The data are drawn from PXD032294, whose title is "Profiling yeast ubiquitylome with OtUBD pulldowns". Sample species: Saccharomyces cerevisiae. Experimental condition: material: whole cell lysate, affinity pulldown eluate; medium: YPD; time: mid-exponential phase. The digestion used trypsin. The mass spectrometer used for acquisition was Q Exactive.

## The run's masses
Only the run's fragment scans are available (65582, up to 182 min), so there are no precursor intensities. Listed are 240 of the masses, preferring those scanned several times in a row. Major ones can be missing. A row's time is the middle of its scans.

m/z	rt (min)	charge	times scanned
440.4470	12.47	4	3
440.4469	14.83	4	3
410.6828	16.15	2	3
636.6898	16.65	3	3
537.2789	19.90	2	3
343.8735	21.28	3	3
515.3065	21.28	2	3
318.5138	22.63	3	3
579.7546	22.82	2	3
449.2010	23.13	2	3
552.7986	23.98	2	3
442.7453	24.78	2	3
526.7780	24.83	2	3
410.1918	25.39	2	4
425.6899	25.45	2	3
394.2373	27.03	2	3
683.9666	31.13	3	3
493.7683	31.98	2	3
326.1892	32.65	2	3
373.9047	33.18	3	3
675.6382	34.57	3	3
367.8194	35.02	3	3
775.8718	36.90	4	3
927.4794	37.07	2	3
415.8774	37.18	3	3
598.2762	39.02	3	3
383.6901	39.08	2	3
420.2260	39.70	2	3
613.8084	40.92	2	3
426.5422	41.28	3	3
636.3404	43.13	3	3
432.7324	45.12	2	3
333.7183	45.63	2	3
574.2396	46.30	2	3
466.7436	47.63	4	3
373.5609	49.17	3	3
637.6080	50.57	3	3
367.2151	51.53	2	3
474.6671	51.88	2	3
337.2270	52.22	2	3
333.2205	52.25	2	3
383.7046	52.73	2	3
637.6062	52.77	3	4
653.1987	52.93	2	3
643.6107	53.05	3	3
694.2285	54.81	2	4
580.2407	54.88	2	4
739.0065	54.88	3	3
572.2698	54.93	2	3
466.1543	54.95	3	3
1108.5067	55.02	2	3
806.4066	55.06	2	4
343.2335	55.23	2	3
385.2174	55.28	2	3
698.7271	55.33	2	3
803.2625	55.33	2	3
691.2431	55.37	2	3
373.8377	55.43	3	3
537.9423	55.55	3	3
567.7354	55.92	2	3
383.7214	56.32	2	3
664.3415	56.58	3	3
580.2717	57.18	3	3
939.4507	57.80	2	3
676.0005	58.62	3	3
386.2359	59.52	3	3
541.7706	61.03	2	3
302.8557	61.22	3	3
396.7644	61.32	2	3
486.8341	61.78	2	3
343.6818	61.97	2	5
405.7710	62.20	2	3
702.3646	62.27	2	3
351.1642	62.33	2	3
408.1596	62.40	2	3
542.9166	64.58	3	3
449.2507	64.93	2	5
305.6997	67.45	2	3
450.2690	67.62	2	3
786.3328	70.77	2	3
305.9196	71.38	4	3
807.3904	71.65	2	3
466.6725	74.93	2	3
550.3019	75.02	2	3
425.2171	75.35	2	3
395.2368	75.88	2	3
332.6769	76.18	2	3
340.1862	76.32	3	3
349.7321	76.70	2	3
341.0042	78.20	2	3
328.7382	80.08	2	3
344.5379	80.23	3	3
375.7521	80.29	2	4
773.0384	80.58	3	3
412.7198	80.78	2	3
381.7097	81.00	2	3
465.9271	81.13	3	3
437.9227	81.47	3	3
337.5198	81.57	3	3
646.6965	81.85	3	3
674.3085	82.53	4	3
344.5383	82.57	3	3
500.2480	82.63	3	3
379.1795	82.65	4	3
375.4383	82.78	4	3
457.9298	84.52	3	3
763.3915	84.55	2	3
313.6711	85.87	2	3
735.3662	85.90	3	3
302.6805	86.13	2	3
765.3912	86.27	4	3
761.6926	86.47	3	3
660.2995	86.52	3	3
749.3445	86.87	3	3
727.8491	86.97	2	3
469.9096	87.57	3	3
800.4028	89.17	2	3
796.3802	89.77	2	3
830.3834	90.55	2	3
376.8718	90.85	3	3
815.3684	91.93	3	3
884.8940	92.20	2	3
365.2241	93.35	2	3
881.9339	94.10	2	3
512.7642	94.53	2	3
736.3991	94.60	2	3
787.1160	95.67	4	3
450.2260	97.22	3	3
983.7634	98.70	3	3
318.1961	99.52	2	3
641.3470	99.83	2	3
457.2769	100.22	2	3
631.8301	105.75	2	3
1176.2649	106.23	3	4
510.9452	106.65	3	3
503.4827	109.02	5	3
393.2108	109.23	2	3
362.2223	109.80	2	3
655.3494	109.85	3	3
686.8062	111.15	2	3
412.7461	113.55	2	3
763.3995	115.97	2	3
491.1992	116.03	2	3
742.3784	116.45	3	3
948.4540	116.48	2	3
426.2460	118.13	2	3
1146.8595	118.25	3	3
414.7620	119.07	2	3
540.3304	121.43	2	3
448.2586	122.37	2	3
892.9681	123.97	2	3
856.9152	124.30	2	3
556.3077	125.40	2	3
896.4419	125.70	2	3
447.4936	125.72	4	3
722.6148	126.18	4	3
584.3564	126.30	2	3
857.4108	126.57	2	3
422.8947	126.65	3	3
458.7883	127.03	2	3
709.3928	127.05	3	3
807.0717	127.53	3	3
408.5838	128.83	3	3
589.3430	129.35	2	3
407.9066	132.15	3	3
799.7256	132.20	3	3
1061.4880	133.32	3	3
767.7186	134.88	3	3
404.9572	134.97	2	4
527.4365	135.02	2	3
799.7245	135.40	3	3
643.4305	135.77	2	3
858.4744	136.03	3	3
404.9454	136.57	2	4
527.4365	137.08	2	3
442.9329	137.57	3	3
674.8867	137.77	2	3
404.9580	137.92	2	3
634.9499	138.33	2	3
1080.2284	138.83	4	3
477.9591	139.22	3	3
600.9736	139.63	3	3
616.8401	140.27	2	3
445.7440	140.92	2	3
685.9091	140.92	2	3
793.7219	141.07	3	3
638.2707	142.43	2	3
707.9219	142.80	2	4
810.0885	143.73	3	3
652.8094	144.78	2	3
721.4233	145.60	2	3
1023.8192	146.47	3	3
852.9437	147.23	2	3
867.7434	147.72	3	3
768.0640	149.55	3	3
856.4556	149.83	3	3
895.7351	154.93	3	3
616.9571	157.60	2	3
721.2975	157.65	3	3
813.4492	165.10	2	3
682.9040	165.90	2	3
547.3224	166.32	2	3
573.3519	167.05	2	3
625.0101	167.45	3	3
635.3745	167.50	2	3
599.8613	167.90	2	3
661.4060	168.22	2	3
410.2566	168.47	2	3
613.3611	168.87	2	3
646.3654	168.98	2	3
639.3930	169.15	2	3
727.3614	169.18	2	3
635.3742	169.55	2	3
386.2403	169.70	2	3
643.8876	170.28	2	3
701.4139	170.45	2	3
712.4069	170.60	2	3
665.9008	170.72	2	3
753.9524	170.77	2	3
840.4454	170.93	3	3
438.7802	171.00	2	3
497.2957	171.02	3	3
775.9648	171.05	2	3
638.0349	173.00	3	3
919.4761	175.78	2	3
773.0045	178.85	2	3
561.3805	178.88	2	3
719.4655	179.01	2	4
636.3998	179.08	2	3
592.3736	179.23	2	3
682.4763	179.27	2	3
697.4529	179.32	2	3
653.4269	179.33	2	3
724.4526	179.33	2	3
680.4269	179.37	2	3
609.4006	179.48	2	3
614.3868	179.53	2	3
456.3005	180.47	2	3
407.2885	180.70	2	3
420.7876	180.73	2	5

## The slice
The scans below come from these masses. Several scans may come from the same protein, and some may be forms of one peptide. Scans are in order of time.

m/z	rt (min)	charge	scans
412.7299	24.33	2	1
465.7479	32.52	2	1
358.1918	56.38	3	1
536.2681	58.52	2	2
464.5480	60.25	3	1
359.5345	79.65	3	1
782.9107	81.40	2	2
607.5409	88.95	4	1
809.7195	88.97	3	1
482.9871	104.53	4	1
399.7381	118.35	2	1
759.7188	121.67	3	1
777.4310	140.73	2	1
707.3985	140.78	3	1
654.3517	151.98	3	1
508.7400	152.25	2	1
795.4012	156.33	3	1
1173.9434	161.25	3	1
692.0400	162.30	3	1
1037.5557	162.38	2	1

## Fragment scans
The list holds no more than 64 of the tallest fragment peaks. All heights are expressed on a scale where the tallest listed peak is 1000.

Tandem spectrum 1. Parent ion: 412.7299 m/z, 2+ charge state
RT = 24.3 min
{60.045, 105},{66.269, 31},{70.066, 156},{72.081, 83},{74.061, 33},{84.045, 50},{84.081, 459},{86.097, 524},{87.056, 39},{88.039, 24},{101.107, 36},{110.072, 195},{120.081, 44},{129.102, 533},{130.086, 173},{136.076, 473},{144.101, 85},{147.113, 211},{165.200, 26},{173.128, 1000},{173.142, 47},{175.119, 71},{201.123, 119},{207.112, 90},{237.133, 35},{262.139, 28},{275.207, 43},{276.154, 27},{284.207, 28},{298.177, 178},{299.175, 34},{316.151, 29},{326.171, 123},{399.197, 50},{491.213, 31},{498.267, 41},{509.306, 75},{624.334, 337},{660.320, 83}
Interpretation: SIDAYKK (high)
Labelled peaks: 60.05 [a1] | 84.08 [imm K-NH3] | 86.10 [imm L/I] | 88.04 [imm D] | 101.11 [imm K] | 129.10 [y1-H2O] | 130.09 [y1-NH3] | 136.08 [imm Y] | 147.11 [y1] | 173.13 [a2] | 201.12 [b2] | 275.21 [y2] | 316.15 [b3] | 509.31 [y4] | 624.33 [y5]

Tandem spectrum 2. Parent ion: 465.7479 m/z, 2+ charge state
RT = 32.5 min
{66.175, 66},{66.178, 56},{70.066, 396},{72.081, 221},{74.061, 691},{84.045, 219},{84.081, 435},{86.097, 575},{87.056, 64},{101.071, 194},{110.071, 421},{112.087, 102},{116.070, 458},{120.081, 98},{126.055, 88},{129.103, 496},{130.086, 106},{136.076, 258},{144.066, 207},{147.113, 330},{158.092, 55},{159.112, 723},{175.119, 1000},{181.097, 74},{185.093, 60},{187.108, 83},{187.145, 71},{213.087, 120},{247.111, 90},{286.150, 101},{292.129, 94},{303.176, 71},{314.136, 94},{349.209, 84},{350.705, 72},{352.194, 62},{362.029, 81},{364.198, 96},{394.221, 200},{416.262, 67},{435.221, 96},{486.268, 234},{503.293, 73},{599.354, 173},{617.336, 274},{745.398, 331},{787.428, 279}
Interpretation: (+42.01)-TSTLHTTK (very high)
Labelled peaks: 74.06 [imm T] | 84.08 [imm K-NH3] | 86.10 [imm L/I] | 110.07 [imm H] | 116.07 [a1] | 129.10 [y1-H2O] | 130.09 [y1-NH3] | 144.07 [b1] | 147.11 [y1] | 213.09 [b2-H2O] | 314.14 [b3-H2O] | 349.21 [y3] | 350.71 [y6²⁺] | 394.22 [y7²⁺] | 486.27 [y4] | 599.35 [y5] | 787.43 [y7]

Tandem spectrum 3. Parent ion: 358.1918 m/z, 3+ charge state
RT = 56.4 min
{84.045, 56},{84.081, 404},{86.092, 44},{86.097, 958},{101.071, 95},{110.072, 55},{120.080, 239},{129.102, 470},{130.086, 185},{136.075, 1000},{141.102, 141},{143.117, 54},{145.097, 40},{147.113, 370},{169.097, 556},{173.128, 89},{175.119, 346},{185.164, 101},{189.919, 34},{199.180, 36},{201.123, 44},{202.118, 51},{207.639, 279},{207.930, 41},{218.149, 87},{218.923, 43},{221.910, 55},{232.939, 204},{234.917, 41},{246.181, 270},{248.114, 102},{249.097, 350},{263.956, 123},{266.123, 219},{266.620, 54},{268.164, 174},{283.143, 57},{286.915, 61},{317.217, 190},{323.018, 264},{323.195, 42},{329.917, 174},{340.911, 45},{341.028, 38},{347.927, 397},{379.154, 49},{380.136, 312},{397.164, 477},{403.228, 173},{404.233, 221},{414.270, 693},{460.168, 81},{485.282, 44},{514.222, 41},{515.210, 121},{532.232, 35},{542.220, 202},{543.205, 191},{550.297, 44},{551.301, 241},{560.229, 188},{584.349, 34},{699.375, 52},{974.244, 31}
Interpretation: QHMYVPAVK (very high)
Labelled peaks: 84.05 [imm Q-NH3] | 84.08 [imm K-NH3] | 101.07 [a1] | 110.07 [imm H] | 129.10 [y1-H2O] | 130.09 [y1-NH3] | 136.08 [imm Y] | 141.10 [internal PA-CO] | 147.11 [y1] | 169.10 [internal PA] | 207.64 [y4²⁺] | 246.18 [y2] | 248.11 [b2-H2O] | 249.10 [b2-NH3] | 266.12 [b2] | 268.16 [internal VPA] | 317.22 [y3] | 379.15 [b3-H2O] | 380.14 [b3-NH3] | 397.16 [b3] | 414.27 [y4] | 532.23 [a4] | 542.22 [b4-H2O] | 543.21 [b4-NH3] | 560.23 [b4]

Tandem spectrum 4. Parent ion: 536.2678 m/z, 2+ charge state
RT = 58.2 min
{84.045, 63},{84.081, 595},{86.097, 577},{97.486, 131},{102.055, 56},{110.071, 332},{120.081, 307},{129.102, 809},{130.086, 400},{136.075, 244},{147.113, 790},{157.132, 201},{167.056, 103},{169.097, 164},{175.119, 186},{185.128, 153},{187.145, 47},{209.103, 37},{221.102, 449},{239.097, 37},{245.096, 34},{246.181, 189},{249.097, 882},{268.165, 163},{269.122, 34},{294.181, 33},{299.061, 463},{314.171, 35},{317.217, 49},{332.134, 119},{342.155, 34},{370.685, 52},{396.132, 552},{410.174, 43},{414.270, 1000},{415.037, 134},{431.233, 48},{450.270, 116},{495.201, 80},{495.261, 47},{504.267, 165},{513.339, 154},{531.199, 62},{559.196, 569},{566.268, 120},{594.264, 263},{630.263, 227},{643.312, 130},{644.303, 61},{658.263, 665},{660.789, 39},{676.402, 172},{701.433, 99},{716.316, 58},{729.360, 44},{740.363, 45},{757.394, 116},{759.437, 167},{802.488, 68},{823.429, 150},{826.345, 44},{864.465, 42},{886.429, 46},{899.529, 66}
Compared with scan 3, this peptide measures about 1.03 Da lighter. Recurring here: scan 3's y1, y2, y3 and y4. Shifted by that mass: scan 3's b3 to 396.13, b4 to 559.20.
Interpretation: (-17.03)-QHM(+15.99)YVPAVK (very high)
Labelled peaks: 84.05 [a1] | 84.08 [imm K-NH3] | 110.07 [imm H] | 129.10 [y1-H2O] | 130.09 [y1-NH3] | 136.08 [imm Y] | 147.11 [y1] | 169.10 [internal PA] | 221.10 [a2] | 246.18 [y2] | 249.10 [b2] | 268.17 [internal VPA] | 317.22 [y3] | 332.13 [b3-CH4SO] | 396.13 [b3] | 410.17 [internal M(+15.99)YV] | 414.27 [y4] | 495.20 [b4-CH4SO] | 504.27 [p-CH4SO²⁺] | 513.34 [y5] | 531.20 [a4] | 559.20 [b4] | 594.26 [b5-CH4SO] | 658.26 [b5] | 676.40 [y6] | 759.44 [y7-CH4SO] | 823.43 [y7] | 826.35 [b7]

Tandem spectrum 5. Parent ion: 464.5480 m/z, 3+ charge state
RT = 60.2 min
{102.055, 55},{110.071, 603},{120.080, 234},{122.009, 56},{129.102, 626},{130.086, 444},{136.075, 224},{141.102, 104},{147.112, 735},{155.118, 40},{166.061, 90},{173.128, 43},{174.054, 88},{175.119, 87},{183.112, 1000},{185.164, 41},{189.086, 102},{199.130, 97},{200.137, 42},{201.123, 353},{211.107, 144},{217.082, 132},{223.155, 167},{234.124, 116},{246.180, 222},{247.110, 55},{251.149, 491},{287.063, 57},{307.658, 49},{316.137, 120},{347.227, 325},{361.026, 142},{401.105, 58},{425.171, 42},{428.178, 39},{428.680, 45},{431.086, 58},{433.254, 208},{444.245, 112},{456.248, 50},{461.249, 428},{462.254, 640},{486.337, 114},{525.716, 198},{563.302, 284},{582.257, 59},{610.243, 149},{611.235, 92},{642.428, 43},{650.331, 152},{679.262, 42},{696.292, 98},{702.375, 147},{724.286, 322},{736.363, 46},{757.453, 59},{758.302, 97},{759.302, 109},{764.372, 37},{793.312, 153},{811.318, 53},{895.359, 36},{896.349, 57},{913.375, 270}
Interpretation: EVLHC(+45.99)NSTDTVK (very high)
Labelled peaks: 102.06 [a1] | 110.07 [imm H] | 129.10 [y1-H2O] | 130.09 [y1-NH3] | 147.11 [y1] | 189.09 [internal ST] | 201.12 [a2] | 211.11 [b2-H2O] | 217.08 [internal TD] | 223.16 [internal LH-CO] | 246.18 [y2] | 251.15 [internal LH] | 287.06 [internal HC(+45.99)] | 347.23 [y3] | 401.11 [internal HC(+45.99)N] | 444.25 [y4-H2O] | 461.25 [b4-H2O] | 462.25 [y4] | 525.72 [y9²⁺] | 563.30 [y5] | 582.26 [y10²⁺] | 610.24 [b5-H2O] | 650.33 [y6] | 724.29 [b6-H2O] | 764.37 [y7] | 811.32 [b7-H2O] | 895.36 [y8-H2O] | 896.35 [y8-NH3] | 913.38 [y8]

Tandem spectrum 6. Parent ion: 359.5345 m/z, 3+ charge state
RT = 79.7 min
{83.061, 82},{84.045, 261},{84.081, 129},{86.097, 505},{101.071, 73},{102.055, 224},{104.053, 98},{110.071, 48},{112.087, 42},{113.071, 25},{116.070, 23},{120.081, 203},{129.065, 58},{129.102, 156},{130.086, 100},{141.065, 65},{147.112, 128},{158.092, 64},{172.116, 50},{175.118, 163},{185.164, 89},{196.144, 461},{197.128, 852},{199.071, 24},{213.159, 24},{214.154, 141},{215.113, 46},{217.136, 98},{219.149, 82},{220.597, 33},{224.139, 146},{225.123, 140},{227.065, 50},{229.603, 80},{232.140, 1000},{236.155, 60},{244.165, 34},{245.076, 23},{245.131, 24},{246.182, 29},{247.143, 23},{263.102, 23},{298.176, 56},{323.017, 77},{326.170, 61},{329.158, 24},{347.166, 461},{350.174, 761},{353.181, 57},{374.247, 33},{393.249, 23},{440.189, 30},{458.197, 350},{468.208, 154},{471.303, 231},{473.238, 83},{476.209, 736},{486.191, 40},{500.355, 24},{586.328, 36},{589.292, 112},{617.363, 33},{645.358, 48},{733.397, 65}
Interpretation: MLVFDPAKR (very high)
Labelled peaks: 84.08 [imm K-NH3] | 86.10 [imm L/I] | 104.05 [imm M] | 112.09 [imm R-NH3] | 120.08 [imm F] | 158.09 [y1-NH3] | 175.12 [y1] | 217.14 [a2] | 236.16 [y4²⁺] | 245.13 [b2] | 374.25 [y3] | 471.30 [y4] | 586.33 [y5] | 733.40 [y6]

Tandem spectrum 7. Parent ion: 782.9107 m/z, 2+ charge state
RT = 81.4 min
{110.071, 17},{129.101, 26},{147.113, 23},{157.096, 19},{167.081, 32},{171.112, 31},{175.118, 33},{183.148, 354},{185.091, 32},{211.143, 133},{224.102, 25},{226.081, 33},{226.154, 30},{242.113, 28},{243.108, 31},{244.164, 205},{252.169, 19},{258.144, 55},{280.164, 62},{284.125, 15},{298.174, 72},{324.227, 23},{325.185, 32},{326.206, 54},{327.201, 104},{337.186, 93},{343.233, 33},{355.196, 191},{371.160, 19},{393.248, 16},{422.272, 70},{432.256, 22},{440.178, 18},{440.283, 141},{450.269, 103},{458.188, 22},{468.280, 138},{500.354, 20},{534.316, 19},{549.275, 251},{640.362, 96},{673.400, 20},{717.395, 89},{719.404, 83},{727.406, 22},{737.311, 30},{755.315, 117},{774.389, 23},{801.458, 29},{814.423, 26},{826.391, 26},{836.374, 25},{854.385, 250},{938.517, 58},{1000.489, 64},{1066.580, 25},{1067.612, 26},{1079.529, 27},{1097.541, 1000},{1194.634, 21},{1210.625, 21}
Interpretation: LGSPIPGESSPAEVPK (very high)
Labelled peaks: 129.10 [y1-H2O] | 147.11 [y1] | 157.10 [internal SP-CO] | 167.08 [internal SP-H2O] | 171.11 [b2] | 183.15 [internal PI-CO] | 185.09 [internal SP] | 211.14 [internal PI] | 224.10 [internal GSP-H2O] | 226.15 [y2-H2O] | 242.11 [internal GSP] | 244.16 [y2] | 258.14 [b3] | 280.16 [internal SPI-H2O] | 284.13 [internal PGE] | 298.17 [internal SPI] | 326.21 [y3-NH3] | 327.20 [a4] | 337.19 [b4-H2O] | 343.23 [y3] | 355.20 [b4] | 440.28 [a5] | 450.27 [b5-H2O] | 458.19 [internal PGESS] | 468.28 [b5] | 549.28 [y11²⁺] | 640.36 [y6] | 814.42 [y8] | 1000.49 [y10] | 1079.53 [y11-H2O] | 1097.54 [y11] | 1210.63 [y12]

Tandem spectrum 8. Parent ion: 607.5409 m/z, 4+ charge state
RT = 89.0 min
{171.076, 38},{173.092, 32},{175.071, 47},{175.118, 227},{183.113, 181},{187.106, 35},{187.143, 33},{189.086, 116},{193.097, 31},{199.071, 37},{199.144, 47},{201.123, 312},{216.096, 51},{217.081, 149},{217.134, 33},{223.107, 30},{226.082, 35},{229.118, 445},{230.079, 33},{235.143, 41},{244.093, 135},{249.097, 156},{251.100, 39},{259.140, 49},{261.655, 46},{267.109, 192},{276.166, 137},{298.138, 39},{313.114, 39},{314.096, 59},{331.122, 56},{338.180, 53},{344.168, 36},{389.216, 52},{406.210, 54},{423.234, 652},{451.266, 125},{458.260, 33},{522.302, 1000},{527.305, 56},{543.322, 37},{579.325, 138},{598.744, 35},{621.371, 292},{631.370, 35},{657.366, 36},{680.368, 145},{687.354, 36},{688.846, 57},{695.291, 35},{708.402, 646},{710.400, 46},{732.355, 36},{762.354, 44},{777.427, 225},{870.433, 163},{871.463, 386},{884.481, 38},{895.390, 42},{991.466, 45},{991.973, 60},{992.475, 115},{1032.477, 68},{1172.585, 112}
Interpretation: LDSENESGTGHKDSVYSVVFTR (very high)
Labelled peaks: 175.12 [y1] | 187.11 [internal SV] | 189.09 [internal SE-CO] | 199.07 [internal SE-H2O] | 199.14 [internal VV] | 201.12 [a2] | 216.10 [internal GTG] | 217.08 [internal SE] | 223.11 [internal YS-CO] | 226.08 [internal EN-H2O] | 229.12 [b2] | 244.09 [internal EN] | 251.10 [internal YS] | 259.14 [y2-NH3] | 261.66 [y4²⁺] | 276.17 [y2] | 298.14 [b3-H2O] | 313.11 [internal SEN-H2O] | 331.12 [internal SEN] | 406.21 [y3-NH3] | 423.23 [y3] | 522.30 [y4] | 621.37 [y5] | 708.40 [y6] | 870.43 [y16²⁺] | 871.46 [y7] | 991.97 [y18²⁺] | 992.48 [y18²⁺ M+1] | 1172.59 [y10]

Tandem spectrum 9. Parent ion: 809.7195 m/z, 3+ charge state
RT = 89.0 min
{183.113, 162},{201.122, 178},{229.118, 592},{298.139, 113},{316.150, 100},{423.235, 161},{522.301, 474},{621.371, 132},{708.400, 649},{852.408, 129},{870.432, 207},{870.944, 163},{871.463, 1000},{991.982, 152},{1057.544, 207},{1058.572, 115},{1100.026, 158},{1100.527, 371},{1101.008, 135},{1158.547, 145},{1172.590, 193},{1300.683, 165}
The same neutral mass as scan 8, in a different charge state and at about the same time. The peaks in common include that scan's y3, y4, y5, y6, y7, y10, y16²⁺ and y18²⁺.
Interpretation: LDSENESGTGHKDSVYSVVFTR (very high)
Labelled peaks: 201.12 [a2] | 229.12 [b2] | 298.14 [b3-H2O] | 316.15 [b3] | 423.24 [y3] | 522.30 [y4] | 621.37 [y5] | 708.40 [y6] | 870.43 [y16²⁺] | 871.46 [y7] | 991.98 [y18²⁺] | 1100.03 [y20²⁺] | 1100.53 [y20²⁺ M+1] | 1172.59 [y10] | 1300.68 [y11]

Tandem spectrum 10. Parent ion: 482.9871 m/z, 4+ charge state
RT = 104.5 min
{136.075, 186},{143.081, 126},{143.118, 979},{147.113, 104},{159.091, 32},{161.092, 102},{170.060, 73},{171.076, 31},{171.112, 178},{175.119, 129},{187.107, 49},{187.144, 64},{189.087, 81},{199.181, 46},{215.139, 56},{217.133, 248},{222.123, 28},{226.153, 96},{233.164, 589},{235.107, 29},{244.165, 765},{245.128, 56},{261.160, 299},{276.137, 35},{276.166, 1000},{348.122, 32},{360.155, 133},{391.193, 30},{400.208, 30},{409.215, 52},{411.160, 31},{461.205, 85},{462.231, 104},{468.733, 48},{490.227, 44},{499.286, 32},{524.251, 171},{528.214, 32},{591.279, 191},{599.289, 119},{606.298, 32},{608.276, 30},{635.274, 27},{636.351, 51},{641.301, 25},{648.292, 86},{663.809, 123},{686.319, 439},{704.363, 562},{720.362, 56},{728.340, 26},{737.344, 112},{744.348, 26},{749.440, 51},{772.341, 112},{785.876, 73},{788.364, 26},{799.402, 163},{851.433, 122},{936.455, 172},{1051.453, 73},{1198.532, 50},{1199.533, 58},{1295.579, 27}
Interpretation: GISTPFDFQHISHADTR (very high)
Labelled peaks: 143.12 [a2] | 161.09 [internal ST-CO] | 171.08 [internal ST-H2O] | 171.11 [b2] | 175.12 [y1] | 189.09 [internal ST] | 217.13 [internal PF-CO] | 245.13 [internal PF] | 276.17 [y2] | 360.16 [internal PFD] | 391.19 [y3] | 400.21 [y7²⁺] | 411.16 [internal SHAD] | 461.21 [internal TPFD] | 462.23 [y4] | 468.73 [y8²⁺] | 524.25 [y13³⁺] | 599.29 [y5] | 606.30 [y10²⁺] | 663.81 [y11²⁺] | 686.32 [y6] | 728.34 [y12-H2O²⁺] | 737.34 [y12²⁺] | 772.34 [internal PFDFQH] | 785.88 [y13²⁺] | 799.40 [y7] | 936.46 [y8]

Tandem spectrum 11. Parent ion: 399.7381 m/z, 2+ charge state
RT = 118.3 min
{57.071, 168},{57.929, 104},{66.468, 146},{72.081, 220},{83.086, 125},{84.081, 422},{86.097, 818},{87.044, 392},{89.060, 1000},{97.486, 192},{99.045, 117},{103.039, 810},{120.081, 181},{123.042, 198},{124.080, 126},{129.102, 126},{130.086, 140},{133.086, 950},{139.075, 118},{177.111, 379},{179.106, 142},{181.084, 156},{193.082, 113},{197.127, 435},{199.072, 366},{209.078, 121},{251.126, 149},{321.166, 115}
Interpretation: unassigned

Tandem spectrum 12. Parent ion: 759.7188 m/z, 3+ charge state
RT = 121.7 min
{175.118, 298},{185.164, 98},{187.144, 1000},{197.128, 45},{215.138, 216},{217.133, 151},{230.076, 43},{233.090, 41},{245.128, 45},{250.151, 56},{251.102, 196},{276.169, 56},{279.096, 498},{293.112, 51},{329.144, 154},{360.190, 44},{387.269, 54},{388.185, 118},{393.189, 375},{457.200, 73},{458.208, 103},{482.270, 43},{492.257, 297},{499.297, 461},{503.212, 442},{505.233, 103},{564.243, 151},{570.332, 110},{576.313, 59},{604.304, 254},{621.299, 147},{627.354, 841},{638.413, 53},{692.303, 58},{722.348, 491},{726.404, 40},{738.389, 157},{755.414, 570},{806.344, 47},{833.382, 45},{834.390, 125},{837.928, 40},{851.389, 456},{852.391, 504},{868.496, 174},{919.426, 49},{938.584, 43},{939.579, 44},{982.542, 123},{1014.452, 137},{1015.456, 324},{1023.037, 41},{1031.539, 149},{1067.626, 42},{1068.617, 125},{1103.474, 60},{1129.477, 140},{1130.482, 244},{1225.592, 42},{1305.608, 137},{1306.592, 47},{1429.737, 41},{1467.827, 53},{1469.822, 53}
Interpretation: FKNDVPFGFDQNLQGAPINR (very high)
Labelled peaks: 175.12 [y1] | 250.15 [y4²⁺] | 276.17 [b2] | 329.14 [internal NDV] | 482.27 [y4-NH3] | 499.30 [y4] | 505.23 [b4] | 564.24 [internal PFGFD] | 570.33 [y5] | 576.31 [a5] | 604.30 [b5] | 627.35 [y6] | 692.30 [internal PFGFDQ] | 738.39 [y7-NH3] | 755.41 [y7] | 868.50 [y8] | 982.54 [y9]

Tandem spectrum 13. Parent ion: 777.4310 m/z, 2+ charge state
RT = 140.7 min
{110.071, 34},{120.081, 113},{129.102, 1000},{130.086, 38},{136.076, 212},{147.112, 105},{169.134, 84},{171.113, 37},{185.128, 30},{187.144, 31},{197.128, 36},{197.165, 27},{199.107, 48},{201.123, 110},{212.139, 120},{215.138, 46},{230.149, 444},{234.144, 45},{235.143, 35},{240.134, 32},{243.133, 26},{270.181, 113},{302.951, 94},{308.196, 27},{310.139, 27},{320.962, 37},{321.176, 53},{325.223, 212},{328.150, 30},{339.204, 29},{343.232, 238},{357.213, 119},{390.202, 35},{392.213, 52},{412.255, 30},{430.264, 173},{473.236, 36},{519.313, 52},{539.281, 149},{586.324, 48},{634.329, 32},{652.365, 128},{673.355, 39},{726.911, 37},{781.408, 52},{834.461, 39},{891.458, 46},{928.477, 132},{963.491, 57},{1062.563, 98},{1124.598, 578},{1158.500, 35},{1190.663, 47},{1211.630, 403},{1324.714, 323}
Interpretation: TKLSPVFELFASSK (very high)
Labelled peaks: 120.08 [imm F] | 129.10 [y1-H2O] | 130.09 [y1-NH3] | 147.11 [y1] | 169.13 [internal PV-CO] | 197.13 [internal PV] | 201.12 [internal LS] | 212.14 [b2-H2O] | 215.14 [internal EL-CO] | 230.15 [b2] | 234.14 [y2] | 243.13 [internal EL] | 321.18 [y3] | 325.22 [b3-H2O] | 343.23 [b3] | 390.20 [internal FEL] | 392.21 [y4] | 412.26 [b4-H2O] | 430.26 [b4] | 473.24 [internal PVFE] | 539.28 [y5] | 586.32 [internal PVFEL] | 652.37 [y6] | 726.91 [y13²⁺] | 781.41 [y7] | 928.48 [y8] | 1124.60 [y10] | 1211.63 [y11] | 1324.71 [y12]
Likely co-fragmented peptide: LDPTEIEEDVKVESLDASTLK (3+), giving 519.31 [y5] | 834.46 [y8] | 963.49 [y9] | 1062.56 [y10] | 1190.66 [y11]

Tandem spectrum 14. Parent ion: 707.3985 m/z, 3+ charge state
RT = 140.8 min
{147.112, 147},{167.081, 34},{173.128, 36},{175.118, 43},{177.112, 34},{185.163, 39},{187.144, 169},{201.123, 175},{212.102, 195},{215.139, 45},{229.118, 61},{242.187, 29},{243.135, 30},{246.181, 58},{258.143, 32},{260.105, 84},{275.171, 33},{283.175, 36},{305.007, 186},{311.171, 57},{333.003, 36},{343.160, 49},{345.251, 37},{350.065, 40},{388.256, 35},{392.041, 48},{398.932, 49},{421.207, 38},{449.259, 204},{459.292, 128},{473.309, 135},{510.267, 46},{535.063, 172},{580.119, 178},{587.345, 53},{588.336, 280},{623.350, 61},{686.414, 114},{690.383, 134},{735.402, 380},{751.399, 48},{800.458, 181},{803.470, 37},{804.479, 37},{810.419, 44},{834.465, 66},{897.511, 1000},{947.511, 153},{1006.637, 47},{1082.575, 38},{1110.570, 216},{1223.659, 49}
Interpretation: IKYDAVLSGYLPNVQALQK (very high)
Labelled peaks: 147.11 [y1] | 173.13 [internal LS-CO] | 201.12 [internal LS] | 212.10 [internal PN] | 242.19 [b2] | 258.14 [y2-NH3] | 275.17 [y2] | 311.17 [internal PNV] | 388.26 [y3] | 421.21 [internal LSGY] | 449.26 [y8²⁺] | 459.29 [y4] | 510.27 [internal PNVQA] | 587.35 [y5] | 623.35 [internal PNVQAL] | 686.41 [y6] | 690.38 [b6] | 800.46 [y7] | 803.47 [b7] | 804.48 [b7 M+1] | 897.51 [y8] | 947.51 [b9] | 1110.57 [b10] | 1223.66 [b11]

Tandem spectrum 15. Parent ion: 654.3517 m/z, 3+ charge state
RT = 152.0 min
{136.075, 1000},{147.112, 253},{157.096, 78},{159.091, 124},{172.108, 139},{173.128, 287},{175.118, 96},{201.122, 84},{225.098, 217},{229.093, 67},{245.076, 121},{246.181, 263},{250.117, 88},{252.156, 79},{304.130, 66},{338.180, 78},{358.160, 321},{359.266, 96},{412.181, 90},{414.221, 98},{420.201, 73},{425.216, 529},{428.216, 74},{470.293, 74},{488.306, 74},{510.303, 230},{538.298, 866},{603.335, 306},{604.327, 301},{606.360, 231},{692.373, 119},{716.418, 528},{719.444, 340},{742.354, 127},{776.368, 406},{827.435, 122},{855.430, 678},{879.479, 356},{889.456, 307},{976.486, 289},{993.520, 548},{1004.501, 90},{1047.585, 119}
Interpretation: TVSHIPGYINYLDELVK (very high)
Labelled peaks: 136.08 [imm Y] | 147.11 [y1] | 173.13 [a2] | 201.12 [b2] | 225.10 [internal SH] | 245.08 [internal DE] | 246.18 [y2] | 338.18 [internal SHI] | 358.16 [internal LDE] | 359.27 [y3] | 425.22 [b4] | 428.22 [b8²⁺] | 470.29 [y4-H2O] | 488.31 [y4] | 510.30 [a5] | 538.30 [b5] | 603.34 [y5] | 692.37 [b7] | 716.42 [y6] | 827.44 [a8] | 855.43 [b8] | 879.48 [y7] | 976.49 [y8-NH3] | 993.52 [y8]

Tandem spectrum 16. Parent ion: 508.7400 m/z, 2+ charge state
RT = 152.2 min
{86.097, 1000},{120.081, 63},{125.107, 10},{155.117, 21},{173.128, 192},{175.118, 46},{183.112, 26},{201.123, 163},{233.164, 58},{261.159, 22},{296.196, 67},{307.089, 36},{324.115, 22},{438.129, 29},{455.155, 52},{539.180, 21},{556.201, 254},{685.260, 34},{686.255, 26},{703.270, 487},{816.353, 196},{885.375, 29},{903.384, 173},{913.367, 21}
Interpretation: LSIFTMC(+45.99)R (very high)
Labelled peaks: 86.10 [imm L/I] | 120.08 [imm F] | 173.13 [a2] | 175.12 [y1] | 183.11 [b2-H2O] | 201.12 [b2] | 233.16 [internal IF-CO] | 261.16 [internal IF] | 296.20 [b3-H2O] | 307.09 [y2-NH3] | 324.12 [y2] | 438.13 [y3-NH3] | 455.16 [y3] | 539.18 [y4-NH3] | 556.20 [y4] | 685.26 [y5-H2O] | 703.27 [y5] | 816.35 [y6] | 885.38 [y7-H2O] | 903.38 [y7]

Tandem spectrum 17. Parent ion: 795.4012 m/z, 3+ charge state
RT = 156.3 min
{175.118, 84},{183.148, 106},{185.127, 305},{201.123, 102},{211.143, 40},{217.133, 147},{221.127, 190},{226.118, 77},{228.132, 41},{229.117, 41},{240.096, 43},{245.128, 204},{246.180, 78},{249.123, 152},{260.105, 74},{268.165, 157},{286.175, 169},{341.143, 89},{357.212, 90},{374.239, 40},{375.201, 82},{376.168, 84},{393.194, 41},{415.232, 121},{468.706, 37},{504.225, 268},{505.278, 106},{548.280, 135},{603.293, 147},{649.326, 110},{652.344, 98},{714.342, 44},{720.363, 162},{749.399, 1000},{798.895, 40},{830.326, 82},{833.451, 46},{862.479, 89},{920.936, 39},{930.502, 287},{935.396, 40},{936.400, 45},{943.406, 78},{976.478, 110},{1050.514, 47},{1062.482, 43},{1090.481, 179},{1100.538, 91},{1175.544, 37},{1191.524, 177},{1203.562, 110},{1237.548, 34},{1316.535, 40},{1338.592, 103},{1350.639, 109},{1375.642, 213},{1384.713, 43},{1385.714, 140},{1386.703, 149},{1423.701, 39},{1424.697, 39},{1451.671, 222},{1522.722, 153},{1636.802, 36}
Interpretation: AITFLNEGREEDFIPFMQVK (very high)
Labelled peaks: 185.13 [b2] | 246.18 [y2] | 268.17 [b3-H2O] | 286.18 [b3] | 357.21 [y3-NH3] | 374.24 [y3] | 375.20 [y6²⁺] | 376.17 [internal PFM] | 415.23 [b4-H2O] | 504.23 [internal PFMQ] | 505.28 [y4] | 603.29 [internal PFMQV] | 652.34 [y5] | 749.40 [y6] | 862.48 [y7] | 976.48 [y16²⁺] | 1100.54 [y18²⁺] | 1375.64 [b12] | 1522.72 [b13]

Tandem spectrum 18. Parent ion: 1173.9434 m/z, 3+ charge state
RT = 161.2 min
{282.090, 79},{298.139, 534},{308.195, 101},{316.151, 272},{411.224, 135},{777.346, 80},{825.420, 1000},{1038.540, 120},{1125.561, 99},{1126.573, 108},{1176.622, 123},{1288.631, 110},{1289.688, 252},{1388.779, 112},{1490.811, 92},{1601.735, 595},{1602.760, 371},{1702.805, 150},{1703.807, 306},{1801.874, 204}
Interpretation: DLSLPPLPITISQDNIVTPSEYSNVPYQYVR selected as M+1 (high)
Labelled peaks: 298.14 [b3-H2O] | 308.20 [internal LPP] | 316.15 [b3] | 411.22 [b4-H2O] | 825.42 [y6] | 1038.54 [y8] | 1125.56 [y9] | 1126.57 [y9 M+1] | 1288.63 [y10] | 1490.81 [b14] | 1702.81 [y14] | 1703.81 [y14 M+1] | 1801.87 [y15]

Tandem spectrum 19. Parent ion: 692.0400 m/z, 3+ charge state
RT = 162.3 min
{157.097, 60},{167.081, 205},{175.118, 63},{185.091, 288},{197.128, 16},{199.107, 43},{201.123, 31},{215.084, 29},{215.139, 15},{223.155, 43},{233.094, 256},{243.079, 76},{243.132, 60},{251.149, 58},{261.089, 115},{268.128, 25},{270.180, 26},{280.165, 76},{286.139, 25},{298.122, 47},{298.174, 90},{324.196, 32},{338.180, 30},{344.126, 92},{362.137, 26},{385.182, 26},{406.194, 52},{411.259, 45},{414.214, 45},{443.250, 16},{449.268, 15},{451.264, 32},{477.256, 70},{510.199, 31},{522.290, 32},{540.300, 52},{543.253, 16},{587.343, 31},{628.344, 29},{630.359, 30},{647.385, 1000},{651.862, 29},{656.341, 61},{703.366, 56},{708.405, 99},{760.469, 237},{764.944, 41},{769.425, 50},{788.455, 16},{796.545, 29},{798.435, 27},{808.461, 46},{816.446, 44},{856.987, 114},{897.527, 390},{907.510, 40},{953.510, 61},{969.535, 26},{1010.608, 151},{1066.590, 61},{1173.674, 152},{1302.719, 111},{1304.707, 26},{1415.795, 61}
Interpretation: EMTPSILEYLHIPVIYR (very high)
Labelled peaks: 157.10 [internal PS-CO] | 167.08 [internal PS-H2O] | 175.12 [y1] | 185.09 [internal PS] | 197.13 [internal PV] | 199.11 [internal TP] | 201.12 [internal SI] | 215.14 [internal LE-CO] | 223.16 [internal LH-CO] | 233.09 [a2] | 243.08 [b2-H2O] | 243.13 [internal LE] | 251.15 [internal LH] | 261.09 [b2] | 268.13 [internal TPS-H2O] | 280.17 [internal PSI-H2O] | 286.14 [internal TPS] | 298.17 [internal PSI] | 324.20 [y5²⁺] | 338.18 [y2] | 344.13 [b3-H2O] | 362.14 [b3] | 406.19 [internal LEY] | 411.26 [internal PSIL] | 414.21 [internal YLH] | 443.25 [internal SILE] | 449.27 [y7²⁺] | 451.26 [y3] | 540.30 [internal PSILE] | 543.25 [internal EYLH] | 587.34 [y9²⁺] | 630.36 [y5-NH3] | 647.39 [y5] | 651.86 [y10²⁺] | 703.37 [internal PSILEY] | 708.41 [y11²⁺] | 760.47 [y6] | 764.94 [y12²⁺] | 808.46 [y13²⁺] | 856.99 [y14²⁺] | 897.53 [y7] | 907.51 [y15²⁺] | 1010.61 [y8] | 1173.67 [y9] | 1302.72 [y10] | 1415.80 [y11]

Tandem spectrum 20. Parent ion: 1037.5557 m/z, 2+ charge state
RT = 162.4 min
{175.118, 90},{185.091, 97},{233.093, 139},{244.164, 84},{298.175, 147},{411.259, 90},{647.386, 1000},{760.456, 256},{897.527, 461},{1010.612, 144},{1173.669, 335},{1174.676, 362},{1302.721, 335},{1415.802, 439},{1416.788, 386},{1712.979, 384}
Same neutral mass as scan 19, in a different charge state and at about the same time. Recurring here: scan 19's y1, y5, y7, y8, y9, y10 and y11.
Interpretation: EMTPSILEYLHIPVIYR (very high)
Labelled peaks: 175.12 [y1] | 185.09 [internal PS] | 233.09 [a2] | 298.18 [internal PSI] | 411.26 [internal PSIL] | 647.39 [y5] | 897.53 [y7] | 1010.61 [y8] | 1173.67 [y9] | 1174.68 [y9 M+1] | 1302.72 [y10] | 1415.80 [y11] | 1712.98 [y14]

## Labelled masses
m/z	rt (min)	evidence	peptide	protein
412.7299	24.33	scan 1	SIDAYKK	PYP1
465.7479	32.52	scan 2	(+42.01)-TSTLHTTK	BUD17
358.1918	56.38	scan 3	QHMYVPAVK	YLR413W
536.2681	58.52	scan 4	(-17.03)-QHM(+15.99)YVPAVK	YLR413W
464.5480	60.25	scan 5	EVLHC(+45.99)NSTDTVK	SHP1
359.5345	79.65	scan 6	MLVFDPAKR	FUS3
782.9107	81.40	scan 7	LGSPIPGESSPAEVPK	SHP1
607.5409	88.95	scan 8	LDSENESGTGHKDSVYSVVFTR	TUP1
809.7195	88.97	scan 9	LDSENESGTGHKDSVYSVVFTR	TUP1
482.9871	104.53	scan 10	GISTPFDFQHISHADTR	GIC2
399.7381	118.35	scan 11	unknown	-
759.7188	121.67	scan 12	FKNDVPFGFDQNLQGAPINR	SFB2
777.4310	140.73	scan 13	TKLSPVFELFASSK	YLR413W
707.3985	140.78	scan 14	IKYDAVLSGYLPNVQALQK	BUD17
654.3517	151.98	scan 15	TVSHIPGYINYLDELVK	AHP1
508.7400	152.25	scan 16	LSIFTMC(+45.99)R	YLR413W
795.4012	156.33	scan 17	AITFLNEGREEDFIPFMQVK	SPB4
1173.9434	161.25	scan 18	DLSLPPLPITISQDNIVTPSEYSNVPYQYVR selected as M+1	SFB2
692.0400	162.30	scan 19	EMTPSILEYLHIPVIYR	YLR413W
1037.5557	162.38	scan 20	EMTPSILEYLHIPVIYR	YLR413W

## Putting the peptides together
- Scans 2 and 14: 2 peptides of Putative pyridoxal kinase BUD17 (BUD17, P53727). These scans cover residues 2-9 and 80-98 of its 317 residues.
- Scans 3, 4, 13, 16, 19 and 20: 4 peptides of Cell membrane protein YLR413W (YLR413W, Q06689). These scans cover residues 201-214, 440-464 and 522-530 of its 675 residues.
- Scans 5 and 7: 2 peptides of UBX domain-containing protein 1 (SHP1, P34223). These scans cover residues 313-328 and 361-372 of its 423 residues.
- Scans 12 and 18: 2 peptides of SED5-binding protein 2 (SFB2, P53953). These scans cover residues 86-116 and 191-210 of its 876 residues.